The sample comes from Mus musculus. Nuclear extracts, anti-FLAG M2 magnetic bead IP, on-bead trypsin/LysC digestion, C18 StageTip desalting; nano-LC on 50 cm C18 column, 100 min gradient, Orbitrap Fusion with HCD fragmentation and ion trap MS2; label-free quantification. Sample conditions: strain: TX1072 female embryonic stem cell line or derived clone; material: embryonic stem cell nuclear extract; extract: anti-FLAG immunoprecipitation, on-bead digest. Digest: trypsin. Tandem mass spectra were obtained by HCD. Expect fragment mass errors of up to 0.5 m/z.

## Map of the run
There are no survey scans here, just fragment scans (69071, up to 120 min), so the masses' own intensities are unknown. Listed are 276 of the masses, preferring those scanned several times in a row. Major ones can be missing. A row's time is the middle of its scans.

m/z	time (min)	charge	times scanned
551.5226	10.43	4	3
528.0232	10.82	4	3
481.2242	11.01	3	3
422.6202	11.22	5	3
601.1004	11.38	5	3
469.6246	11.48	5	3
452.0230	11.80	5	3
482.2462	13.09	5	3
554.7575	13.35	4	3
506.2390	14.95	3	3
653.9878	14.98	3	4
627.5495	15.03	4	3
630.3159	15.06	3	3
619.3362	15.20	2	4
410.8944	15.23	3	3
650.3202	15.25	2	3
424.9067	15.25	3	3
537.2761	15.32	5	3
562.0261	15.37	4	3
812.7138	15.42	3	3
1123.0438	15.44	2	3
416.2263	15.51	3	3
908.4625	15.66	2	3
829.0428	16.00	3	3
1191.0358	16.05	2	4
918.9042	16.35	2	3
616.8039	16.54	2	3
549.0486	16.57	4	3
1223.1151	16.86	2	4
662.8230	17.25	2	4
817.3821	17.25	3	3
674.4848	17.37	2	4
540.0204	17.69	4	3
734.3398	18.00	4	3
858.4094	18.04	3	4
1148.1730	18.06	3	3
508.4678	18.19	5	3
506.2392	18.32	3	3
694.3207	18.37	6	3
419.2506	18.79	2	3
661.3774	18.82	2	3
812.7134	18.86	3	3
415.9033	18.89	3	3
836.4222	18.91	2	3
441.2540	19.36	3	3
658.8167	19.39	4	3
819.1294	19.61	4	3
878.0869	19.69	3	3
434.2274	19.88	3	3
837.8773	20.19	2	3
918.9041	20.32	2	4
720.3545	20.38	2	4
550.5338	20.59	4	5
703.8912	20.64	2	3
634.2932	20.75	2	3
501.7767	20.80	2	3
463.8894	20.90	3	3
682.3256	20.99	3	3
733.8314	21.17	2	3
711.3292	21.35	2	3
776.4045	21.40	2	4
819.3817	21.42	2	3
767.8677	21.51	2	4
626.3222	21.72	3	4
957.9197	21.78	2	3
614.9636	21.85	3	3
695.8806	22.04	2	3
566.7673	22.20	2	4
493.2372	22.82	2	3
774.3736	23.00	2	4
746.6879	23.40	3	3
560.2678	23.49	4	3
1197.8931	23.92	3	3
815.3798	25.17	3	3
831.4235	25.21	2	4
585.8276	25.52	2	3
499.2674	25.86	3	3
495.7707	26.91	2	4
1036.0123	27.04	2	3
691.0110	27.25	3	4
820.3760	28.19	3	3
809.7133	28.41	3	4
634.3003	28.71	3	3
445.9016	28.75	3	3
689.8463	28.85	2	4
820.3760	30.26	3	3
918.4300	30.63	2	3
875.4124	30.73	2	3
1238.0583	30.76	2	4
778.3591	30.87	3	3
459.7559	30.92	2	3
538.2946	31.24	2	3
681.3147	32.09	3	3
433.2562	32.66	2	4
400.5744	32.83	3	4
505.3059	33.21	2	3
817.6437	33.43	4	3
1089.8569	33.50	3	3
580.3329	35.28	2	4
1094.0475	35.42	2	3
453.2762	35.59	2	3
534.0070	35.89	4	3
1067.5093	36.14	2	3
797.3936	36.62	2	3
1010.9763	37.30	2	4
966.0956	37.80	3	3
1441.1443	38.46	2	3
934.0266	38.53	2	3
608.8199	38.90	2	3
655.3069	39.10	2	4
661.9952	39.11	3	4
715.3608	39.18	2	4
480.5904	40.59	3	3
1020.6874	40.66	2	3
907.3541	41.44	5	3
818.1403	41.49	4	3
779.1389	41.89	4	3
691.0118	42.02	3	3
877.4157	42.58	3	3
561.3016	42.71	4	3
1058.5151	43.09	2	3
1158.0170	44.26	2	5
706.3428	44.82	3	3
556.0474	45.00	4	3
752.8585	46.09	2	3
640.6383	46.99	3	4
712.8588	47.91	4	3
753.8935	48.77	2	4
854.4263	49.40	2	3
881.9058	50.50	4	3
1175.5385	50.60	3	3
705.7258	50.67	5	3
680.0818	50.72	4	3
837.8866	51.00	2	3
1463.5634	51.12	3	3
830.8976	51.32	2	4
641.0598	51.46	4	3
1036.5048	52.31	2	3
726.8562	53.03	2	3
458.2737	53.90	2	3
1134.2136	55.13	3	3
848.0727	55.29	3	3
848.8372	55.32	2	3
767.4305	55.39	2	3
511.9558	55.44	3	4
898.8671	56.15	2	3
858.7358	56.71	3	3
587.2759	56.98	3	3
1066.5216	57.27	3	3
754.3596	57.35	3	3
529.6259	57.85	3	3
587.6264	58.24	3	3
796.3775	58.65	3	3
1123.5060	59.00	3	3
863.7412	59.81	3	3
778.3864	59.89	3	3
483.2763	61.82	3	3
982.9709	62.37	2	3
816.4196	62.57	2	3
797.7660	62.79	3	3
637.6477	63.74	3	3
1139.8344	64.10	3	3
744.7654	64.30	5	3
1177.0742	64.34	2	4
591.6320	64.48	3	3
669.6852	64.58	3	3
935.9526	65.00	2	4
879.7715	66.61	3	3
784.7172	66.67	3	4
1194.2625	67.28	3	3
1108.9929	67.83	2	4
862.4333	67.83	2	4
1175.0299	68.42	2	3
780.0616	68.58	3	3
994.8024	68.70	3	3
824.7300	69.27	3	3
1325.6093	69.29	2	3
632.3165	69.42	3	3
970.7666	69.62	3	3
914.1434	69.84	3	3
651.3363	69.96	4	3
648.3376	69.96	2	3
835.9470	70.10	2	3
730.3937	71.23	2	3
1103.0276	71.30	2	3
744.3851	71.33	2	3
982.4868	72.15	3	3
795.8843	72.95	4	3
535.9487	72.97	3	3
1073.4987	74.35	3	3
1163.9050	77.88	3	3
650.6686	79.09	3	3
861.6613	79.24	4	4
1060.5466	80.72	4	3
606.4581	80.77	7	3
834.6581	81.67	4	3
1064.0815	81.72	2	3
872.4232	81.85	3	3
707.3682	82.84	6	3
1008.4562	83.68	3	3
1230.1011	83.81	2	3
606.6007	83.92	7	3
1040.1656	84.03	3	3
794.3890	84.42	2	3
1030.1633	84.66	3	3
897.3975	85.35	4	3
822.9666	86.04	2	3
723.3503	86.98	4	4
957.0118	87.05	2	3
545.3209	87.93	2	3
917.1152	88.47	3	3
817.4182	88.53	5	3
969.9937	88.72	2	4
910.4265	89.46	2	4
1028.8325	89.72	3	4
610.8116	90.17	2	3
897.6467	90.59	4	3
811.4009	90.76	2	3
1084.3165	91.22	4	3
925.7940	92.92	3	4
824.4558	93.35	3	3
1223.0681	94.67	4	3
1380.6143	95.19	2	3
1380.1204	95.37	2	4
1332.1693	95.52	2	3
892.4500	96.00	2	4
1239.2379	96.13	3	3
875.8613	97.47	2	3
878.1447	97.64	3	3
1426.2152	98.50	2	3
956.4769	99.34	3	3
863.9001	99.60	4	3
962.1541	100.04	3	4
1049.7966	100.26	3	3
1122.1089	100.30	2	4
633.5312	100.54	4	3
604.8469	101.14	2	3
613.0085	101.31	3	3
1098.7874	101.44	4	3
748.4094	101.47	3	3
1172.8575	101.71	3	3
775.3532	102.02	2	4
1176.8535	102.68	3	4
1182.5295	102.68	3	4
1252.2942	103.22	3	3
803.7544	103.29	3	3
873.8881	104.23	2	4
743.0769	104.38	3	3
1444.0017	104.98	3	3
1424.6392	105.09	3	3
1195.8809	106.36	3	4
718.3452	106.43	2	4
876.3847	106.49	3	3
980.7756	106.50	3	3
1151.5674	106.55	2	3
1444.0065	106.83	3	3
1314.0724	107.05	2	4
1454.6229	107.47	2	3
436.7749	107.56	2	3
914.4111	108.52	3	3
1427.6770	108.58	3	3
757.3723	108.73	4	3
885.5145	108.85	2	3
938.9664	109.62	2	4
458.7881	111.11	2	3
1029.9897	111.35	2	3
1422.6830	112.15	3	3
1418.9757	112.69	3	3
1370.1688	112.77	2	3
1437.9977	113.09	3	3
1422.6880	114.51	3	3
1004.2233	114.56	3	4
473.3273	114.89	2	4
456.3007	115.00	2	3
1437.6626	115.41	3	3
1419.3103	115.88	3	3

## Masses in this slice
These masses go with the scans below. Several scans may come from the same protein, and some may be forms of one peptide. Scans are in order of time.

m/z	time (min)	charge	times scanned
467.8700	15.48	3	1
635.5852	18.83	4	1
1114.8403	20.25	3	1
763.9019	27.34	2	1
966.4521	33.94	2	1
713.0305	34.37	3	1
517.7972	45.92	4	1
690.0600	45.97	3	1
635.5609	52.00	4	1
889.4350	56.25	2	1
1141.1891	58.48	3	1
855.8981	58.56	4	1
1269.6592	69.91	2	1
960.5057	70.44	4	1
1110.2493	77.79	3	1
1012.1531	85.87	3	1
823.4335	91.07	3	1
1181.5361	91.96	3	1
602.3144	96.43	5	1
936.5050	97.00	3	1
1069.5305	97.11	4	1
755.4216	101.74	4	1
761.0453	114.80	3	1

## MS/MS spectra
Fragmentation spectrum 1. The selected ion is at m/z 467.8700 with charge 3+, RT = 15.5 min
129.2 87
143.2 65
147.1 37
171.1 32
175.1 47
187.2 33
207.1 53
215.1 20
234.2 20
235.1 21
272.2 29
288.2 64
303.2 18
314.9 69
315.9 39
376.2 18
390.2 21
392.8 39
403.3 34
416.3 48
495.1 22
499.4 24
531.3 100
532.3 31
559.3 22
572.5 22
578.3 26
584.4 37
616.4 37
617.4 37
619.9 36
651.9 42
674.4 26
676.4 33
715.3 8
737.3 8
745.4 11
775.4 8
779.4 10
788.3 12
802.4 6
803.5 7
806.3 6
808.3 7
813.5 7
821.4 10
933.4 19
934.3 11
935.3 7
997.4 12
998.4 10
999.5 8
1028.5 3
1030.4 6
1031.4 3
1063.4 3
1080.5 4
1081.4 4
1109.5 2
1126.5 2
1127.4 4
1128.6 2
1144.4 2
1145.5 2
Matched peaks: 147.1 = y1 +K, 234.2 = y2 +S, 495.1 = y4 +FN, 779.4 = y6 +HM[Oxidation], 390.2 = y6 2+, 997.4 = y8 +CD, 499.4 = y8 2+, 1144.4 = y9 +F, 616.4 = y10 2+ +S, 651.9 = y11 2+ +A, 171.1 = b2 +VA, 129.2 = y1-H2O, 1126.5 = y9-H2O, 1127.4 = y9-NH3, 303.2 = b6-H2O 2+, 143.2 = a2, 1128.6 = y9-NH3 13C
Match: VASFCDHM[Oxidation]FNSK 0.99
Source protein: Complement C1q subcomponent subunit C (C1qc, Q02105)

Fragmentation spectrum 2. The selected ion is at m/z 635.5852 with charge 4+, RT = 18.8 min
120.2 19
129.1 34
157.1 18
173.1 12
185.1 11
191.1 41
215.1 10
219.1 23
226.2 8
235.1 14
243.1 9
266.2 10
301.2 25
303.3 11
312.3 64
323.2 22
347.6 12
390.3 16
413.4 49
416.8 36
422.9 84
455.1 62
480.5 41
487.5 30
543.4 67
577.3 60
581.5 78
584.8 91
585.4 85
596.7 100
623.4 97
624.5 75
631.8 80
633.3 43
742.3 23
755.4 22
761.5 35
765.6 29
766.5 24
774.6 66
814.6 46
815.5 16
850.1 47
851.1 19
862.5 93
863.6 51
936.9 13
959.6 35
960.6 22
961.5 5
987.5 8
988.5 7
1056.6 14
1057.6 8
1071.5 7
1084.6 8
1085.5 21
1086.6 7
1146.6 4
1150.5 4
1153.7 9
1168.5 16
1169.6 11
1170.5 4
Matched peaks: 301.2 = y3 +PGK, 215.1 = y4 2+ +K, 623.4 = y6 +PP, 312.3 = y6 2+, 765.6 = y8 +AA, 862.5 = y9 +P, 959.6 = y10 +P, 480.5 = y10 2+, 1056.6 = y11 +P, 1153.7 = y12 +P, 774.6 = y24 3+, 219.1 = b2 +FA, 413.4 = b4 +PP, 1168.5 = b24 2+, 129.1 = y1-H2O, 191.1 = a2, 742.3 = b15 2+ or y23 3+, 863.6 = y9 13C, 960.6 = y10 13C, 1057.6 = y11 13C
Match: FAPPAESGSPSKETPPPPAAPPKPGK 0.90
Source protein: Ras association (RalGDS/AF-6) and pleckstrin homology domains 1 (Raph1, F2Z3U3)

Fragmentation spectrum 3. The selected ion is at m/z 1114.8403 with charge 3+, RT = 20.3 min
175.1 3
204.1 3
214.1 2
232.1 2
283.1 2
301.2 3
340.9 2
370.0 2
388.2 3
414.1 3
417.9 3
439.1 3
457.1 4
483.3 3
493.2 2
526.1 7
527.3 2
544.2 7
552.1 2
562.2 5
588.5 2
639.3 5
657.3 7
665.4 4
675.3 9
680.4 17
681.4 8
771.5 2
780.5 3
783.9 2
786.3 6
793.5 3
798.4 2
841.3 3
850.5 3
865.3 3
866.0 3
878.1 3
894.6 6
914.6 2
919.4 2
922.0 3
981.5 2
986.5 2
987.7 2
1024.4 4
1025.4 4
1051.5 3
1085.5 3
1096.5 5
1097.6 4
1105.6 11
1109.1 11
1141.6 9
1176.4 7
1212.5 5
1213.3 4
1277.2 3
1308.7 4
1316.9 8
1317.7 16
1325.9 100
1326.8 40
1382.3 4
Matched peaks: 175.1 = y1 +R, 680.4 = y6, 793.5 = y7 +L, 894.6 = y8 +T, 1096.5 = y10 +SD, 1212.5 = y23 2+, 1277.2 = y24 2+ +E, 1325.9 = y25 2+ +P, 1382.3 = y26 2+ +I, 232.1 = b3 +SGS, 493.2 = b6 +SSS, 919.4 = b10, 780.5 = b16 2+, 214.1 = b3-H2O, 301.2 = b4-H2O, 562.2 = b7-H2O, 675.3 = b8-H2O, 204.1 = a3, 1109.1 = precursor-H2O 3+, 681.4 = y6 13C, 1097.6 = y10 13C
Match: SGSSSSSIPESQSNHSNQSDSGVSDTLPTGHIR 0.90
Source protein: Ras association (RalGDS/AF-6) and pleckstrin homology domains 1 (Raph1, F2Z3U3)

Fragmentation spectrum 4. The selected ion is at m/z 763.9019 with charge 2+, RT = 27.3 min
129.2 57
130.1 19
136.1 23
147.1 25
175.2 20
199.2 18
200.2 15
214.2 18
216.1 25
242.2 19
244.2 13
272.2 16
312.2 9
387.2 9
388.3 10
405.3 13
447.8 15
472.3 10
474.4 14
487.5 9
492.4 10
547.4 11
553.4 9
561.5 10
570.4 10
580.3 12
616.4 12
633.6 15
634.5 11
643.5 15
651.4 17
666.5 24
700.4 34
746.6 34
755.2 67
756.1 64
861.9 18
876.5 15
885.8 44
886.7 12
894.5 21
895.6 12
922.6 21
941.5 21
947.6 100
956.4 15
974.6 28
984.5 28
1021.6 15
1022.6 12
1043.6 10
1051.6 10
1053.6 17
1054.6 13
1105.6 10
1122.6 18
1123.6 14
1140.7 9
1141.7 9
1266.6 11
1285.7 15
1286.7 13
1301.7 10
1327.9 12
Matched peaks: 175.2 = y1 +R, 487.5 = y4 +ALK, 616.4 = y5 +E, 1021.6 = y8 +NYQ, 1122.6 = y9 +T, 1285.7 = y10 +Y, 643.5 = y10 2+, 242.2 = b2 +QL, 405.3 = b3 +Y, 1105.6 = y9-NH3, 387.2 = b3-H2O, 388.3 = b3-NH3, 894.5 = b7-NH3, 214.2 = a2, 755.2 = precursor-H2O 2+, 136.1 = Imm-Y, 895.6 = b7-NH3 13C, 1022.6 = y8 13C, 1123.6 = y9 13C, 1286.7 = y10 13C
Match: QLYTNYQEALKR 0.99
Source protein: Ras association (RalGDS/AF-6) and pleckstrin homology domains 1 (Raph1, F2Z3U3)

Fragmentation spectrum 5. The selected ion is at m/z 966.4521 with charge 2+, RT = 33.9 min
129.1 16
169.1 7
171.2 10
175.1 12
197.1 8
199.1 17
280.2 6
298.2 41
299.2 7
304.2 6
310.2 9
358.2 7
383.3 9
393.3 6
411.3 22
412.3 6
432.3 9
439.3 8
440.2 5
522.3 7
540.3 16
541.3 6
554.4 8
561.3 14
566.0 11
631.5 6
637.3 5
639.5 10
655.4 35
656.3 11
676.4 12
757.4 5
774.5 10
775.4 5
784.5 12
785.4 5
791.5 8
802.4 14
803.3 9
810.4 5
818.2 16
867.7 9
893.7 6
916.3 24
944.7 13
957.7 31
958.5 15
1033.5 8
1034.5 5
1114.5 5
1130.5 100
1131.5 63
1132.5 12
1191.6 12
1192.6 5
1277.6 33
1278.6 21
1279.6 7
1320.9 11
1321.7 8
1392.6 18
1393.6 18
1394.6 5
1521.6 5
Matched peaks: 175.1 = y1 +R, 304.2 = y2 +E, 432.3 = y3 +K, 561.3 = y4 +E, 676.4 = y5 +D, 791.5 = y6 +D, 1033.5 = y8 +QN, 1130.5 = y9 +P, 566.0 = y9 2+, 1277.6 = y10 +F, 639.5 = y10 2+, 1392.6 = y11 +D, 1521.6 = y12 +E, 818.2 = y13 2+ +L, 867.7 = y14 2+ +V, 916.3 = y15 2+ +P, 199.1 = b2 +TP, 298.2 = b3 +V, 411.3 = b4 +L, 540.3 = b5 +E, 655.4 = b6 +D, 802.4 = b7 +F, 280.2 = b3-H2O, 393.3 = b4-H2O, 522.3 = b5-H2O, 637.3 = b6-H2O, 784.5 = b7-H2O, 171.2 = a2, 383.3 = a4, 774.5 = a7, 957.7 = precursor-H2O 2+, 412.3 = b4 13C, 541.3 = b5 13C, 656.3 = b6 13C, 803.3 = b7 13C, 1034.5 = y8 13C, 1131.5 = y9 13C, 1278.6 = y10 13C, 1393.6 = y11 13C
Match: TPVLEDFPQNDDEKER 0.99
Source protein: Condensin complex subunit 2 (Ncaph, Q8C156)

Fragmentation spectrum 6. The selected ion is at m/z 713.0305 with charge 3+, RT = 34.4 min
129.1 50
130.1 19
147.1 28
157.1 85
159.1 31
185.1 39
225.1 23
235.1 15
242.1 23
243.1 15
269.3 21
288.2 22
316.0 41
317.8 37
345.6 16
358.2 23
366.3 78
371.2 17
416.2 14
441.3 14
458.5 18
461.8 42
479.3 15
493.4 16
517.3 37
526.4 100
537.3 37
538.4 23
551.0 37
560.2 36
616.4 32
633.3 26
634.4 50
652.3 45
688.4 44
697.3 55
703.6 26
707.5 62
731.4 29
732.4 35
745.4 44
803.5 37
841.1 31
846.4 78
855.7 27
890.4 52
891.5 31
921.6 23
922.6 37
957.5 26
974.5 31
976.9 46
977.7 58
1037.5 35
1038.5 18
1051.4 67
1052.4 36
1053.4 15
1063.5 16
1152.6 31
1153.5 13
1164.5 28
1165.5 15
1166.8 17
Matched peaks: 147.1 = y1 +K, 732.4 = y7, 803.5 = y8 +A, 890.4 = y9 +S, 1037.5 = y10 +F, 1152.6 = y11 +D, 697.3 = y13 2+ +KL, 841.1 = y16 2+ +DDG, 976.9 = y19 2+ +GSK, 185.1 = b2 +AI, 242.1 = b3 +G, 493.4 = b10 2+, 551.0 = b11 2+ +D, 703.6 = b14 2+ +FSA, 129.1 = y1-H2O, 157.1 = a2, 633.3 = y6 or y12 2+, 891.5 = y9 13C, 1038.5 = y10 13C, 1153.5 = y11 13C
Match: AIGSKDDGKLDFSAVENGSVK 0.99
Source protein: Serine/threonine-protein kinase VRK1 (Vrk1, Q80X41)

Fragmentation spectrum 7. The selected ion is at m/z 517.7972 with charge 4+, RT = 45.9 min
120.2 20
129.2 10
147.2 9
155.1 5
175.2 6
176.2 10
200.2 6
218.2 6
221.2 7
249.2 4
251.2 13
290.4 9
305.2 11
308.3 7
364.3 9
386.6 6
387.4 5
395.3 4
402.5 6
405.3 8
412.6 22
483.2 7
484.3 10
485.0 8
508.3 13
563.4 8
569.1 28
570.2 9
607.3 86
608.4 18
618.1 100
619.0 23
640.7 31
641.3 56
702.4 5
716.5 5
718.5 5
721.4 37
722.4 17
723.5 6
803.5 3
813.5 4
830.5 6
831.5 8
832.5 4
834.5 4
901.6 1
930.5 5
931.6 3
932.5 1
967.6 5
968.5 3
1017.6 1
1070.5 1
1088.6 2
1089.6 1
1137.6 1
Matched peaks: 147.2 = y1 +K, 218.2 = y2 +A, 305.2 = y3 +S, 702.4 = y7, 830.5 = y8 +Q, 967.6 = y9 +H, 484.3 = y9 2+, 1137.6 = y11 +GI, 618.1 = y12 2+ +P, 412.6 = y12 3+, 251.2 = b2 +LH, 364.3 = b3 +L, 508.3 = b5 +SG, 607.3 = b6 +V, 721.4 = b7 +N, 834.5 = b8 +L, 641.3 = b19 3+, 129.2 = y1-H2O, 200.2 = y2-H2O, 813.5 = y8-NH3, 569.1 = y17 3+ or y11 2+, 608.4 = b6 13C, 722.4 = b7 13C, 968.5 = y9 13C
Match: LHLSGVNLPGIHQQGIVSAK 0.99
Source protein: Ras association (RalGDS/AF-6) and pleckstrin homology domains 1 (Raph1, F2Z3U3)

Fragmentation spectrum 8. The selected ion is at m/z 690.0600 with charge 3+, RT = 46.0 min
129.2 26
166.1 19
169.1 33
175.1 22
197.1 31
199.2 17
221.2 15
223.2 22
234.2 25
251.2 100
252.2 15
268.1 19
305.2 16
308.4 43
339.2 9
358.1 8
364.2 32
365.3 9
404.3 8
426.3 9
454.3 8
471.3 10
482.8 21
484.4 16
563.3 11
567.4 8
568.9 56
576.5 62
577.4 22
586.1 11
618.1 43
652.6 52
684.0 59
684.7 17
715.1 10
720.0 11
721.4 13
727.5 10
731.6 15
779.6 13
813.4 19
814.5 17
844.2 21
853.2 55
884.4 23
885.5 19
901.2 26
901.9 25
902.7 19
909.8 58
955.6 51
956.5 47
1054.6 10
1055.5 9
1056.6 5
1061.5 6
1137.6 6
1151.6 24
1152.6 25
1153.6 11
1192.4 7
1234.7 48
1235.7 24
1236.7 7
The same neutral mass as scan 7, in a different charge state and at about the same time. Recurring here: scan 7's b2, b3, b7, y3, y9 2+, y11 and y12 2+.
Matched peaks: 305.2 = y3 +SAK, 404.3 = y4 +V, 484.4 = y9 2+, 1137.6 = y11 +GI, 1234.7 = y12 +P, 618.1 = y12 2+, 731.6 = y14 2+ +NL, 853.2 = y17 2+ +SGV, 909.8 = y18 2+ +L, 652.6 = y19 3+ +H, 251.2 = b2 +LH, 364.2 = b3 +L, 721.4 = b7, 129.2 = y1-H2O, 813.4 = y8-NH3, 844.2 = y17-H2O 2+, 223.2 = a2, 365.3 = b3 13C, 1235.7 = y12 13C
Match: LHLSGVNLPGIHQQGIVSAK 0.99
Source protein: Ras association (RalGDS/AF-6) and pleckstrin homology domains 1 (Raph1, F2Z3U3)

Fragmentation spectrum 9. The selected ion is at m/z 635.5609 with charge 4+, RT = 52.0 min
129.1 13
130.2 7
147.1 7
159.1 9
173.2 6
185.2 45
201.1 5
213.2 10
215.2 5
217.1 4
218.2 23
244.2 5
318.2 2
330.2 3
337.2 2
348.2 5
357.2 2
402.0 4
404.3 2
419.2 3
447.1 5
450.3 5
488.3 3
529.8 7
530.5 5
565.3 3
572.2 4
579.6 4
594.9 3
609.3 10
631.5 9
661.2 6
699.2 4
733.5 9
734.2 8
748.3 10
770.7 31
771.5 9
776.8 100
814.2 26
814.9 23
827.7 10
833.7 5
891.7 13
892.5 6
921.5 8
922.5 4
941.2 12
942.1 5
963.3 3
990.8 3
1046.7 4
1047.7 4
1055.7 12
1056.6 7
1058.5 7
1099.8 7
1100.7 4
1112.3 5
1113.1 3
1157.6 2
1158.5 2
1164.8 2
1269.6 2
Matched peaks: 147.1 = y1 +K, 218.2 = y2 +A, 404.3 = y4 +AD, 661.2 = y6 +KE, 921.5 = y8 +ME, 1058.5 = y9 +H, 529.8 = y9 2+, 1157.6 = y10 +V, 827.7 = y14 2+, 891.7 = y15 2+ +K, 941.2 = y16 2+ +V, 990.8 = y17 2+ +V, 1099.8 = y19 2+ +CD, 733.5 = y19 3+, 776.8 = y20 3+ +E, 814.2 = y21 3+ +I, 213.2 = b2 +VI, 129.1 = y1-H2O, 201.1 = y2-NH3, 609.3 = b11-H2O 2+, 185.2 = a2, 922.5 = y8 13C
Match: VIECDVVKDYAFVHMEKEADAK 0.99
Source protein: RNA-binding protein 14 (Rbm14, Q8C2Q3)

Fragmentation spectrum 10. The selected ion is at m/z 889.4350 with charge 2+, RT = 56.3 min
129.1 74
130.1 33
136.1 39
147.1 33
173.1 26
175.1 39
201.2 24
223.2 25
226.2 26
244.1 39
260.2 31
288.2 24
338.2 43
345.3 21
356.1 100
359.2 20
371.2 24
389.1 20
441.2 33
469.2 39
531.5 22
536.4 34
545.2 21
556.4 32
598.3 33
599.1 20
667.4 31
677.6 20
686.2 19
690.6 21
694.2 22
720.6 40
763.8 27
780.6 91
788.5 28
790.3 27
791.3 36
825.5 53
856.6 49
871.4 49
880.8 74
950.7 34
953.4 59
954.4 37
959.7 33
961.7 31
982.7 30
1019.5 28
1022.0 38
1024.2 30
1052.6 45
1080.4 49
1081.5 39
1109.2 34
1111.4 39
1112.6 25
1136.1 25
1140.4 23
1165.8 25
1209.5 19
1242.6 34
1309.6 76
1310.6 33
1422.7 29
Matched peaks: 147.1 = y1 +K, 260.2 = y2 +L, 389.1 = y3 +E, 536.4 = y4 +F, 667.4 = y5 +M, 953.4 = y8 +SQA, 1052.6 = y9 +V, 1309.6 = y11 +EQ, 1422.7 = y12 +I, 780.6 = y13 2+ +H, 356.1 = b3 +MSH, 469.2 = b4 +I, 598.3 = b5 +E, 825.5 = b7 +QV, 1111.4 = b10 +SQA, 556.4 = b10 2+, 1242.6 = b11 +M, 129.1 = y1-H2O, 371.2 = y3-H2O, 201.2 = b2-H2O, 338.2 = b3-H2O, 441.2 = a4, 880.8 = precursor-H2O 2+, 954.4 = y8 13C, 1112.6 = b10 13C, 1310.6 = y11 13C
Match: MSHIEQVSQAMFELK 0.99
Source protein: Developmental pluripotency-associated protein 5A (Dppa5a, Q9CQS7) (or a close relative)

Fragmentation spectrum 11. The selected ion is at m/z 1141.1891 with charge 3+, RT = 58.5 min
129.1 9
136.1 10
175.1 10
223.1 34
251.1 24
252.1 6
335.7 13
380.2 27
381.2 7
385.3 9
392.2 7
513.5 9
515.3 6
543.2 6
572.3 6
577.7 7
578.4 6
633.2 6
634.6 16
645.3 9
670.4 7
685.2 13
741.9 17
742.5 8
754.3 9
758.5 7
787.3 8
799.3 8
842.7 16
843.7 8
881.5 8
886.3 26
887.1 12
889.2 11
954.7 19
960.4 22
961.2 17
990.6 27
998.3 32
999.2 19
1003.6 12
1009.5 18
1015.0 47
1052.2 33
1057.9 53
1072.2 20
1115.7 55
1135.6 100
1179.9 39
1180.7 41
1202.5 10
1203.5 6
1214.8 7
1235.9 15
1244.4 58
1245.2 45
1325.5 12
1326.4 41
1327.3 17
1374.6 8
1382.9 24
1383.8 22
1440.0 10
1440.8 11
Matched peaks: 175.1 = y1 +R, 670.4 = y5, 335.7 = y5 2+, 385.3 = y6 2+ +V, 741.9 = y12 2+, 886.3 = y15 2+ +SSD, 998.3 = y17 2+ +SH, 1072.2 = y18 2+ +F, 1115.7 = y19 2+ +S, 1179.9 = y20 2+ +E, 787.3 = y20 3+, 1244.4 = y21 2+ +E, 1326.4 = y22 2+ +Y, 1440.0 = y24 2+ +NN, 1015.0 = y25 3+ +Y, 1057.9 = y26 3+ +E, 251.1 = b2 +SY, 380.2 = b3 +E, 543.2 = b4 +Y, 881.5 = y7-NH3, 1009.5 = y8-NH3, 754.3 = b6-NH3, 223.1 = a2, 515.3 = a4, 1135.6 = precursor-H2O 3+, 136.1 = Imm-Y, 381.2 = b3 13C
Match: SYEYNNYEESFSHSSDLTLQ[Deamidated]QEVPIRER 0.70; or SYEYNNYEESFSHSSDLTLQQ[Deamidated]EVPIRER 0.25
Source protein: Zinc finger protein 655 (Znf655, Q9CZP3)

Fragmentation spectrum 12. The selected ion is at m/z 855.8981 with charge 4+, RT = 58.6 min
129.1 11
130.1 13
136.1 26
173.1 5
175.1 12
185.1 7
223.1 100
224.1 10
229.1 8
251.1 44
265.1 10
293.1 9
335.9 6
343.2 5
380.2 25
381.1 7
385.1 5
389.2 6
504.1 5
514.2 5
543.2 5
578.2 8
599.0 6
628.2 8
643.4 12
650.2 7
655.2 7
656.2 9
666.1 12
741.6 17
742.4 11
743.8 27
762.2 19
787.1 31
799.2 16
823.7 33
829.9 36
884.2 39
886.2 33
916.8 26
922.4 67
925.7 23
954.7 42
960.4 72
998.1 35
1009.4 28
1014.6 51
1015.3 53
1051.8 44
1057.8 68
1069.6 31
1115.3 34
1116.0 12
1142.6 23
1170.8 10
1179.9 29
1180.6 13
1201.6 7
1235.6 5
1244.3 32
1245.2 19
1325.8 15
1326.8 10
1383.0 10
Matched peaks: 175.1 = y1 +R, 335.9 = y5 2+, 385.1 = y6 2+ +V, 741.6 = y12 2+, 799.2 = y13 2+ +D, 886.2 = y15 2+ +SS, 954.7 = y16 2+ +H, 998.1 = y17 2+ +S, 1115.3 = y19 2+ +SF, 743.8 = y19 3+, 1179.9 = y20 2+ +E, 787.1 = y20 3+, 1244.3 = y21 2+ +E, 829.9 = y21 3+, 1325.8 = y22 2+ +Y, 884.2 = y22 3+, 1383.0 = y23 2+ +N, 922.4 = y23 3+, 960.4 = y24 3+ +N, 1014.6 = y25 3+ +Y, 1057.8 = y26 3+ +E, 251.1 = b2 +SY, 380.2 = b3 +E, 543.2 = b4 +Y, 1009.4 = y8-NH3, 1170.8 = y20-H2O 2+, 223.1 = a2, 136.1 = Imm-Y, 381.1 = b3 13C
Match: SYEYNNYEESFSHSSDLTLQQEVPIRER 0.99
Source protein: Zinc finger protein 655 (Znf655, Q9CZP3)

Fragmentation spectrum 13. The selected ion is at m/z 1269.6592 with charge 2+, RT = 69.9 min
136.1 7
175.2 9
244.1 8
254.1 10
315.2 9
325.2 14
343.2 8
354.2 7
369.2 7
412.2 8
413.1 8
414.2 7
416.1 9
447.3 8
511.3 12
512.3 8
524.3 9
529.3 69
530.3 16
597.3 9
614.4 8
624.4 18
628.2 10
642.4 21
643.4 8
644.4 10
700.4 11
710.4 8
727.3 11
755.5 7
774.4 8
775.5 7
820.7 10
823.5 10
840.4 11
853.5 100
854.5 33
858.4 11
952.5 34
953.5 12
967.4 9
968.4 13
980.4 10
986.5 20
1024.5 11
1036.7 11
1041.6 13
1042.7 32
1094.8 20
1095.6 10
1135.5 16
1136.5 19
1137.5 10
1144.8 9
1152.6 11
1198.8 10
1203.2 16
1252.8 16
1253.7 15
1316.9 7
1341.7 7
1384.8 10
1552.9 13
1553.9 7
Matched peaks: 244.1 = y2 +PK, 628.2 = y6, 853.5 = y8 +PQ, 952.5 = y9 +V, 1152.6 = y11 +TV, 1253.7 = y12 +T, 1384.8 = y13 +M, 1552.9 = y15 +PA, 343.2 = b3 +LTQ, 642.4 = b6 +ADI, 858.4 = b8 +SE, 986.5 = b9 +Q, 1135.5 = y11-NH3, 325.2 = b3-H2O, 624.4 = b6-H2O, 840.4 = b8-H2O, 968.4 = b9-H2O, 315.2 = a3, 614.4 = a6, 511.3 = b5-H2O or y5-H2O, 529.3 = y5 or b5, 643.4 = b6 13C, 854.5 = y8 13C, 953.5 = y9 13C, 1553.9 = y15 13C
Match: LTQADISEQPAMTTVVPQVPTSPK 0.99
Source protein: Ras association (RalGDS/AF-6) and pleckstrin homology domains 1 (Raph1, F2Z3U3)

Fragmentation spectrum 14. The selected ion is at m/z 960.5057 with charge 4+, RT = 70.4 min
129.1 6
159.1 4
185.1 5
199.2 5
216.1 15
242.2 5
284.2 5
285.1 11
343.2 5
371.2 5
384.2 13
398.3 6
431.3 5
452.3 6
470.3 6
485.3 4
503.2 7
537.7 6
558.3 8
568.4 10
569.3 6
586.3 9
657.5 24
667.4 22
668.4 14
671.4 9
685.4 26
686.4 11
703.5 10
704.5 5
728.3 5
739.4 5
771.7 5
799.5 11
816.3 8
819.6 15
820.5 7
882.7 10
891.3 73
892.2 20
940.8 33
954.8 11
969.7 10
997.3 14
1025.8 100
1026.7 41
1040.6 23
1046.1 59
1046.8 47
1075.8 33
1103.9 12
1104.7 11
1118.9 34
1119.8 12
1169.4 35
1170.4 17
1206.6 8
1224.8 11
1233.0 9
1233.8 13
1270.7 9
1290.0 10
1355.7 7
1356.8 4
Matched peaks: 431.3 = y3 +KRK, 657.5 = y5 +PE, 1270.7 = y12, 891.3 = y17 2+, 940.8 = y18 2+ +V, 997.3 = y19 2+ +I, 1025.8 = y20 2+ +G, 1118.9 = y22 2+ +SV, 1169.4 = y23 2+ +T, 1233.0 = y24 2+ +Q, 1290.0 = y25 2+ +L, 1046.1 = y30 3+, 216.1 = b2 +NT, 503.2 = b5 +SVT, 703.5 = b7 +TV, 129.1 = y1-H2O, 199.2 = b2-NH3, 384.2 = b4-H2O, 485.3 = b5-H2O, 586.3 = b6-H2O, 685.4 = b7-H2O, 1355.7 = b13-H2O, 285.1 = b3-H2O or y2-H2O, 686.4 = b7-H2O 13C, 704.5 = b7 13C, 1356.8 = b13-H2O 13C
Match: NTSVTTVPNMSQLQTSVGIVPTQAIATGPTADPEKRK isolated at M+1 0.60; or NTSVTTVPNMSQLQTSVGIVPTQ[Deamidated]AIATGPTADPEKRK 0.20; or other 0.20
Source protein: Histone lysine acetyltransferase CREBBP (Crebbp, P45481), if the peptide is right

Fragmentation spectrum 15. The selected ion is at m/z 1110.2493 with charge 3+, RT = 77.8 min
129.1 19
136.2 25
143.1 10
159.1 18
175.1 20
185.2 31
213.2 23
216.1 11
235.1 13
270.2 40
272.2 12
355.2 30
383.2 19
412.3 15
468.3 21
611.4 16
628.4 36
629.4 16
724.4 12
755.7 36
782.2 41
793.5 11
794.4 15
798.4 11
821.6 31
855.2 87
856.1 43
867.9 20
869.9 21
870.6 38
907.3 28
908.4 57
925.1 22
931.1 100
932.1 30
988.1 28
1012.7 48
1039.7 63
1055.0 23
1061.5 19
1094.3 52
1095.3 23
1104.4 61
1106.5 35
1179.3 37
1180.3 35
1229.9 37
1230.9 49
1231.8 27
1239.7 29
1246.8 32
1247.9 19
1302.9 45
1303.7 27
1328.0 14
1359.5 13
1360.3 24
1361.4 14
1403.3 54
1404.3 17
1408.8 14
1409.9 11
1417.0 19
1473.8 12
Matched peaks: 412.3 = y3 +HQK, 798.4 = y7, 755.7 = y13 2+, 867.9 = y15 2+ +PQ, 1302.9 = y22 2+, 1417.0 = y24 2+ +DI, 213.2 = b2 +LV, 270.2 = b3 +G, 383.2 = b4 +I, 611.4 = b6 +LD, 724.4 = b7 +I, 1061.5 = b28 3+, 129.1 = y1-H2O, 185.2 = a2, 1359.5 = y23 2+ or b24 2+
Match: LVGILDILDEENRLPQPSDQHFTSVVHQK isolated at M+1 0.60; or LVGILDILDEEN[Deamidated]RLPQPSDQHFTSVVHQK 0.15; or LVGILDILDEENRLPQPSDQ[Deamidated]HFTSVVHQK 0.05; or LVGILDILDEENRLPQ[Deamidated]PSDQHFTSVVHQK 0.05; or other 0.15
Source protein: Unconventional myosin-VI (Myo6, Q64331)

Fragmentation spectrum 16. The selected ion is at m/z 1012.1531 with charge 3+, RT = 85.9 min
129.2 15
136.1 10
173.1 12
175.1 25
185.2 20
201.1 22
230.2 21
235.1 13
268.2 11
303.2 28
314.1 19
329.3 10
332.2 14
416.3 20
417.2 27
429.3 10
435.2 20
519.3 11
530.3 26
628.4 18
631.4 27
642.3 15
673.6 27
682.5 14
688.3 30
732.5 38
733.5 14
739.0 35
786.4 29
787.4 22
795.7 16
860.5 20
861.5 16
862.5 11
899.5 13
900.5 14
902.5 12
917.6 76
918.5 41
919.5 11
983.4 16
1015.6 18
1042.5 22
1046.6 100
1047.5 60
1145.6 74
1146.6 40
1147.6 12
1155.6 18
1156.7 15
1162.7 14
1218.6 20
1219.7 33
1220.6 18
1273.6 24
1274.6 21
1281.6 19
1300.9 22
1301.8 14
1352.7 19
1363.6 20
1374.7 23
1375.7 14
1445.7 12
Matched peaks: 175.1 = y1 +R, 303.2 = y2 +Q, 416.3 = y3 +L, 530.3 = y4 +N, 631.4 = y5 +T, 732.5 = y6 +T, 860.5 = y7 +Q, 917.6 = y8 +G, 1046.6 = y9 +E, 1145.6 = y10 +V, 1273.6 = y11 +Q, 1374.7 = y12 +T, 1445.7 = y13 +A, 1300.9 = y25 2+, 201.1 = b2 +EA, 332.2 = b3 +M, 435.2 = b4 +C, 688.3 = b7 +PGV, 1363.6 = b14, 682.5 = b14 2+, 739.0 = b15 2+ +L, 795.7 = b16 2+ +L, 899.5 = y8-H2O, 900.5 = y8-NH3, 314.1 = b3-H2O, 786.4 = b16-H2O 2+, 173.1 = a2, 733.5 = y6 13C, 918.5 = y8 13C, 1047.5 = y9 13C, 1146.6 = y10 13C, 1274.6 = y11 13C, 1375.7 = y12 13C
Match: EAMCPGVSGEDSSLLLATQVEGQTTNLQR 0.99
Source protein: Junction plakoglobin (Jup, Q02257)

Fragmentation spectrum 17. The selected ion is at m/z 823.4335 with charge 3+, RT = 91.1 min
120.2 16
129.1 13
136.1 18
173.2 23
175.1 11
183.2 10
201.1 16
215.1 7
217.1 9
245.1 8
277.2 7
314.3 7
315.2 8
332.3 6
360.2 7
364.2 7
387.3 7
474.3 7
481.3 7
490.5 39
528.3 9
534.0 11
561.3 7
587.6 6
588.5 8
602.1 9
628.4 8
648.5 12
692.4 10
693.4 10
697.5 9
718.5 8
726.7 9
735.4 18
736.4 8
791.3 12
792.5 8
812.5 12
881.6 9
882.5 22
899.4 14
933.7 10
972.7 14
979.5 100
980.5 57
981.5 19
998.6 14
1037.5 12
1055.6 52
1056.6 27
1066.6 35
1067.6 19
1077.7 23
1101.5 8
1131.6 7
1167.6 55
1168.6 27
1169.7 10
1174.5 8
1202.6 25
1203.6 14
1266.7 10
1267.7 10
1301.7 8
Matched peaks: 175.1 = y1 +R, 387.3 = y3 +VL, 474.3 = y4 +S, 561.3 = y5 +S, 648.5 = y6 +S, 735.4 = y7 +S, 882.5 = y8 +F, 979.5 = y9 +P, 490.5 = y9 2+, 1066.6 = y10 +S, 534.0 = y10 2+, 1167.6 = y11 +T, 1266.7 = y12 +V, 364.2 = b3 +LLH, 697.5 = b6 +SFV, 812.5 = b7 +D, 899.4 = b8 +S, 1055.6 = b10 +VG, 528.3 = b10 2+, 1202.6 = b11 +F, 602.1 = b11 2+, 1301.7 = b12 +V, 718.5 = y7-NH3, 881.6 = b8-H2O, 1037.5 = b10-H2O, 120.2 = Imm-F, 736.4 = y7 13C, 980.5 = y9 13C, 1056.6 = b10 13C, 1067.6 = y10 13C, 1168.6 = y11 13C, 1203.6 = b11 13C, 1267.7 = y12 13C
Match: LLHSFVDSVGFVTSPFSSSSVLR 0.99
Source protein: Sterol regulatory element-binding protein 2 (Srebf2, Q3U1N2)

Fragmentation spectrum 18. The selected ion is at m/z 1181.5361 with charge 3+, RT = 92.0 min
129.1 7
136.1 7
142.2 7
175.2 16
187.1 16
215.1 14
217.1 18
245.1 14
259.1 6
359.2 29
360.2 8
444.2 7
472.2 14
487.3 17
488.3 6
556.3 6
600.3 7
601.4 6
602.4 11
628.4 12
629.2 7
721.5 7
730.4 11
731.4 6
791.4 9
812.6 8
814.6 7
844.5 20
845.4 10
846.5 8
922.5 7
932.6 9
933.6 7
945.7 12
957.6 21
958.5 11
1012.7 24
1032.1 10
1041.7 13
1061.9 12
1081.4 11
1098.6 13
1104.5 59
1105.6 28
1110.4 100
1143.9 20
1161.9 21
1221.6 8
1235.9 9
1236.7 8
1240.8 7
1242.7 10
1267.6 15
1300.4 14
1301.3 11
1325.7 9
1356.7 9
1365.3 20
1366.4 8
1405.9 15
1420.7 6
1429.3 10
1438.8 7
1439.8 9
Matched peaks: 175.2 = y1 +R, 487.3 = y4 +AQI, 602.4 = y5 +D, 730.4 = y6 +Q, 844.5 = y7 +N, 957.6 = y8 +L, 1104.5 = y9 +F, 1267.6 = y10 +Y, 1439.8 = y12 +GN[Deamidated], 1041.7 = y18 2+, 1235.9 = y21 2+ +MEE, 1300.4 = y22 2+ +E, 1365.3 = y23 2+ +E, 1429.3 = y24 2+ +Q, 1110.4 = y28 3+, 1143.9 = y29 3+ +T, 215.1 = b2 +IT, 814.6 = b7, 1081.4 = b19 2+, 556.3 = b5-NH3, 187.1 = a2, 136.1 = Imm-Y, 488.3 = y4 13C, 731.4 = y6 13C, 845.4 = y7 13C, 958.5 = y8 13C, 1105.6 = y9 13C
Match: ITPFNLQEEMEEGHFDADGN[Deamidated]YFLNQDAQIR 0.45; or ITPFNLQEEMEEGHFDADGNYFLNQDAQIR isolated at M+1 0.15; or other 0.40
Source protein: CD2 antigen cytoplasmic tail-binding protein 2 (Cd2bp2, Q9CWK3), if the peptide is right

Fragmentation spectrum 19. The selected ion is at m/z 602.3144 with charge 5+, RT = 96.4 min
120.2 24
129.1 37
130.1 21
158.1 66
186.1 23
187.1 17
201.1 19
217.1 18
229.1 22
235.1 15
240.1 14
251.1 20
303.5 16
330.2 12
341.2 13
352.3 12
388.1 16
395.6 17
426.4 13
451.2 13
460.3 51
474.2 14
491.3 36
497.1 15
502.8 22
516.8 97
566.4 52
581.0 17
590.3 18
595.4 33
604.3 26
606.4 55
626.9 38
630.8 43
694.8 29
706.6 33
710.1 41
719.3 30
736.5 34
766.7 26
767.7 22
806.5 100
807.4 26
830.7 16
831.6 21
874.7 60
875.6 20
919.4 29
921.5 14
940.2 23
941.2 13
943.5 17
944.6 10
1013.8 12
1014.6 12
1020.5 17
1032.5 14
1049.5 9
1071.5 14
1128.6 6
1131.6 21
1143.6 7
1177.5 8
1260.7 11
Matched peaks: 606.4 = y5, 806.5 = y7 +AE, 921.5 = y8 +D, 1049.5 = y9 +K, 1177.5 = y10 +Q, 710.1 = y12 2+ +LK, 766.7 = y13 2+ +I, 874.7 = y15 2+ +SE, 940.2 = y16 2+ +M, 1013.8 = y17 2+ +F, 1071.5 = y18 2+ +D, 186.1 = b2 +NA, 491.3 = b9 2+, 1128.6 = b10 +F, 630.8 = b11 2+ +M, 129.1 = y1-H2O, 1032.5 = y9-NH3, 736.5 = b7-NH3, 158.1 = a2, 120.2 = Imm-F, 807.4 = y7 13C
Match: NAFGLHLIDFMSEILKQKDAEPTNFK isolated at M+1 0.98
Source protein: Condensin complex subunit 2 (Ncaph, Q8C156)

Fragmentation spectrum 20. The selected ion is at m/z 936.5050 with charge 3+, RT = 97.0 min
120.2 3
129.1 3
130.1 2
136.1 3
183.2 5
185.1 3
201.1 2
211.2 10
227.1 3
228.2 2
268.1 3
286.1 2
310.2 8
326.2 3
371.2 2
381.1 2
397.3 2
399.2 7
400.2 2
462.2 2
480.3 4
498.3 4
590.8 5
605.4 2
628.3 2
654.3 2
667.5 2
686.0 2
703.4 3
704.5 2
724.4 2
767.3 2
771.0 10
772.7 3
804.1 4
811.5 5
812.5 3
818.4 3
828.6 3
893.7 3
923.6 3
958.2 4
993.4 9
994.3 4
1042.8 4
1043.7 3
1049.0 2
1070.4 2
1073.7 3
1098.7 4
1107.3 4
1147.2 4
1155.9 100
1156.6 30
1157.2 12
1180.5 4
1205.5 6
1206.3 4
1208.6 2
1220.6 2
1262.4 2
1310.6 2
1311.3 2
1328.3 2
Matched peaks: 703.4 = y5, 818.4 = y6 +D, 772.7 = y13 2+, 893.7 = y15 2+ +EI, 993.4 = y17 2+ +AQ, 1042.8 = y18 2+ +V, 1107.3 = y19 2+ +E, 1155.9 = y20 2+ +P, 771.0 = y20 3+, 286.1 = b3 +STP, 399.2 = b4 +L, 498.3 = b5 +V, 724.4 = b7 +PE, 268.1 = b3-H2O, 381.1 = b4-H2O, 480.3 = b5-H2O, 120.2 = Imm-F
Match: STPLVPEVAQEIPLTLSVDDFRQPR 0.99
Source protein: Occludin (Ocln, Q61146)

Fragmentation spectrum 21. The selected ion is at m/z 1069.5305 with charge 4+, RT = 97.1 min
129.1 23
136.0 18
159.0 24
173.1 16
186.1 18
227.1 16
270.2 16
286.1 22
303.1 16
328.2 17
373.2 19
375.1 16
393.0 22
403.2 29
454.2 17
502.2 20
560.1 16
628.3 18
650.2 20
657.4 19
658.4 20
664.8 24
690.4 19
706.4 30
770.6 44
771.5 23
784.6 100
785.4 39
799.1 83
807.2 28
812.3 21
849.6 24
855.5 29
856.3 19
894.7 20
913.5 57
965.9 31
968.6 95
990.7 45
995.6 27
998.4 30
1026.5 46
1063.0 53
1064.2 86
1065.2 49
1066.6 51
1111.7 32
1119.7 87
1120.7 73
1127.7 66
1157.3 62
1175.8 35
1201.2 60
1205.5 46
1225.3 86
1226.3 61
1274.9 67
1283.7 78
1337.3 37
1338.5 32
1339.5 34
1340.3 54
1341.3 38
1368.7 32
Matched peaks: nothing assigned
Match: unknown

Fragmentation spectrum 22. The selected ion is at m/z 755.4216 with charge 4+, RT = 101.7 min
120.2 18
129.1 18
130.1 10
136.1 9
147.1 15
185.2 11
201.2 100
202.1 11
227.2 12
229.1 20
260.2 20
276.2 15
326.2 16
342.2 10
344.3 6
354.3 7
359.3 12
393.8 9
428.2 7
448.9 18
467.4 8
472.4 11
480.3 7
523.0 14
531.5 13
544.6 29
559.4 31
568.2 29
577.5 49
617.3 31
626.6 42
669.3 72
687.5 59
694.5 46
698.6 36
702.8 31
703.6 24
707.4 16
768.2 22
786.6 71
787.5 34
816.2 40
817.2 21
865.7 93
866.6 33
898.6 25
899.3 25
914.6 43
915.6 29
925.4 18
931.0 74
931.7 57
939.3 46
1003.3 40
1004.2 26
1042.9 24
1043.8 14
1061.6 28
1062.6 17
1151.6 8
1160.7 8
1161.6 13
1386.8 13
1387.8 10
Matched peaks: 147.1 = y1 +K, 260.2 = y2 +L, 359.3 = y3 +V, 472.4 = y4 +L, 559.4 = y5 +S, 687.5 = y6 +Q, 344.3 = y6 2+, 786.6 = y7 +V, 393.8 = y7 2+, 914.6 = y8 +Q, 1061.6 = y9 +F, 531.5 = y9 2+, 1160.7 = y10 +V, 1386.8 = y12 +PE, 1042.9 = y18 2+, 898.6 = y23 3+, 931.0 = y24 3+ +P, 229.1 = b2 +DI, 326.2 = b3 +P, 1161.6 = b10, 865.7 = b15 2+, 577.5 = b15 3+, 702.8 = b18 3+ +EVF, 129.1 = y1-H2O, 201.2 = a2, 120.2 = Imm-F, 787.5 = y7 13C, 915.6 = y8 13C, 1062.6 = y9 13C, 1387.8 = y12 13C
Match: DIPPWVKVPEDLKDPEVFQVQSLVLK 0.99
Source protein: Developmental pluripotency-associated protein 5A (Dppa5a, Q9CQS7)

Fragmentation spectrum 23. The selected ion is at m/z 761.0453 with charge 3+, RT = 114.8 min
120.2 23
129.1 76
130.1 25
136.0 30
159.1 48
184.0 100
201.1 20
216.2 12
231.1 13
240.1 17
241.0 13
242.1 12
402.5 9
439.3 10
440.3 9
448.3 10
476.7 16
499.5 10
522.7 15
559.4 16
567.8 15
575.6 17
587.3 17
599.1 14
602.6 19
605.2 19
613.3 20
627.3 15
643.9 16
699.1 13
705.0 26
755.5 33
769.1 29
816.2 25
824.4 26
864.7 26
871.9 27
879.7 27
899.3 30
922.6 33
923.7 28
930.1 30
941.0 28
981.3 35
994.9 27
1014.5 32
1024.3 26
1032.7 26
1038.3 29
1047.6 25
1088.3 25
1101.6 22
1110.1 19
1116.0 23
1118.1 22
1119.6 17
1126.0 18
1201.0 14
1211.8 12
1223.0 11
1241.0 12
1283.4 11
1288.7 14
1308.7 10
Matched peaks: nothing assigned
Match: unassigned

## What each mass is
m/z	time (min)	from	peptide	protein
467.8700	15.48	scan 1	VASFCDHM[Oxidation]FNSK	C1qc
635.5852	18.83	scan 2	FAPPAESGSPSKETPPPPAAPPKPGK	Raph1
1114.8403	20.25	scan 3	SGSSSSSIPESQSNHSNQSDSGVSDTLPTGHIR	Raph1
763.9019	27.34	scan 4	QLYTNYQEALKR	Raph1
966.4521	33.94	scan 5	TPVLEDFPQNDDEKER	Ncaph
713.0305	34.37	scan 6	AIGSKDDGKLDFSAVENGSVK	Vrk1
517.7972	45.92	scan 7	LHLSGVNLPGIHQQGIVSAK	Raph1
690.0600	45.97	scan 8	LHLSGVNLPGIHQQGIVSAK	Raph1
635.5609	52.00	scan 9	VIECDVVKDYAFVHMEKEADAK	Rbm14
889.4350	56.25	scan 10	MSHIEQVSQAMFELK	Dppa5a (or a close relative)
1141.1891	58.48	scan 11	SYEYNNYEESFSHSSDLTLQ[Deamidated]QEVPIRER (site uncertain)	Znf655
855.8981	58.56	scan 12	SYEYNNYEESFSHSSDLTLQQEVPIRER	Znf655
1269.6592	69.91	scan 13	LTQADISEQPAMTTVVPQVPTSPK	Raph1
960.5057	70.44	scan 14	NTSVTTVPNMSQLQTSVGIVPTQAIATGPTADPEKRK isolated at M+1 (uncertain)	Crebbp, if the peptide is right
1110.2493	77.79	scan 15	LVGILDILDEENRLPQPSDQHFTSVVHQK isolated at M+1 (modification uncertain)	Myo6
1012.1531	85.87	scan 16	EAMCPGVSGEDSSLLLATQVEGQTTNLQR	Jup
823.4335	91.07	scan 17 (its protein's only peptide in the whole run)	LLHSFVDSVGFVTSPFSSSSVLR	Srebf2 (rests on one peptide)
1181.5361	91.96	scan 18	ITPFNLQEEMEEGHFDADGN[Deamidated]YFLNQDAQIR (only a guess)	Cd2bp2, if the peptide is right
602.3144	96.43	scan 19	NAFGLHLIDFMSEILKQKDAEPTNFK isolated at M+1	Ncaph
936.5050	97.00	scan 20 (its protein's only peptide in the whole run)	STPLVPEVAQEIPLTLSVDDFRQPR	Ocln (rests on one peptide)
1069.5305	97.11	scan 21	unknown	-
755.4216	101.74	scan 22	DIPPWVKVPEDLKDPEVFQVQSLVLK	Dppa5a
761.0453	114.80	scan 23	unknown	-

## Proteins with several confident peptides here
- Scans 2, 3, 4, 7, 8 and 13: 5 peptides of Ras association (RalGDS/AF-6) and pleckstrin homology domains 1 (Raph1, F2Z3U3). These scans cover residues 509-520, 537-569, 1019-1064 and 1148-1171 of its 1266 residues.
- Scans 5 and 19: 2 peptides of Condensin complex subunit 2 (Ncaph, Q8C156). These scans cover residues 46-61 and 122-147 of its 731 residues.
- Scans 10 and 22: 2 peptides of Developmental pluripotency-associated protein 5A (Dppa5a, Q9CQS7). These scans cover residues 10-35 and 45-59 of its 118 residues. 1 of the peptides could also come from a close relative.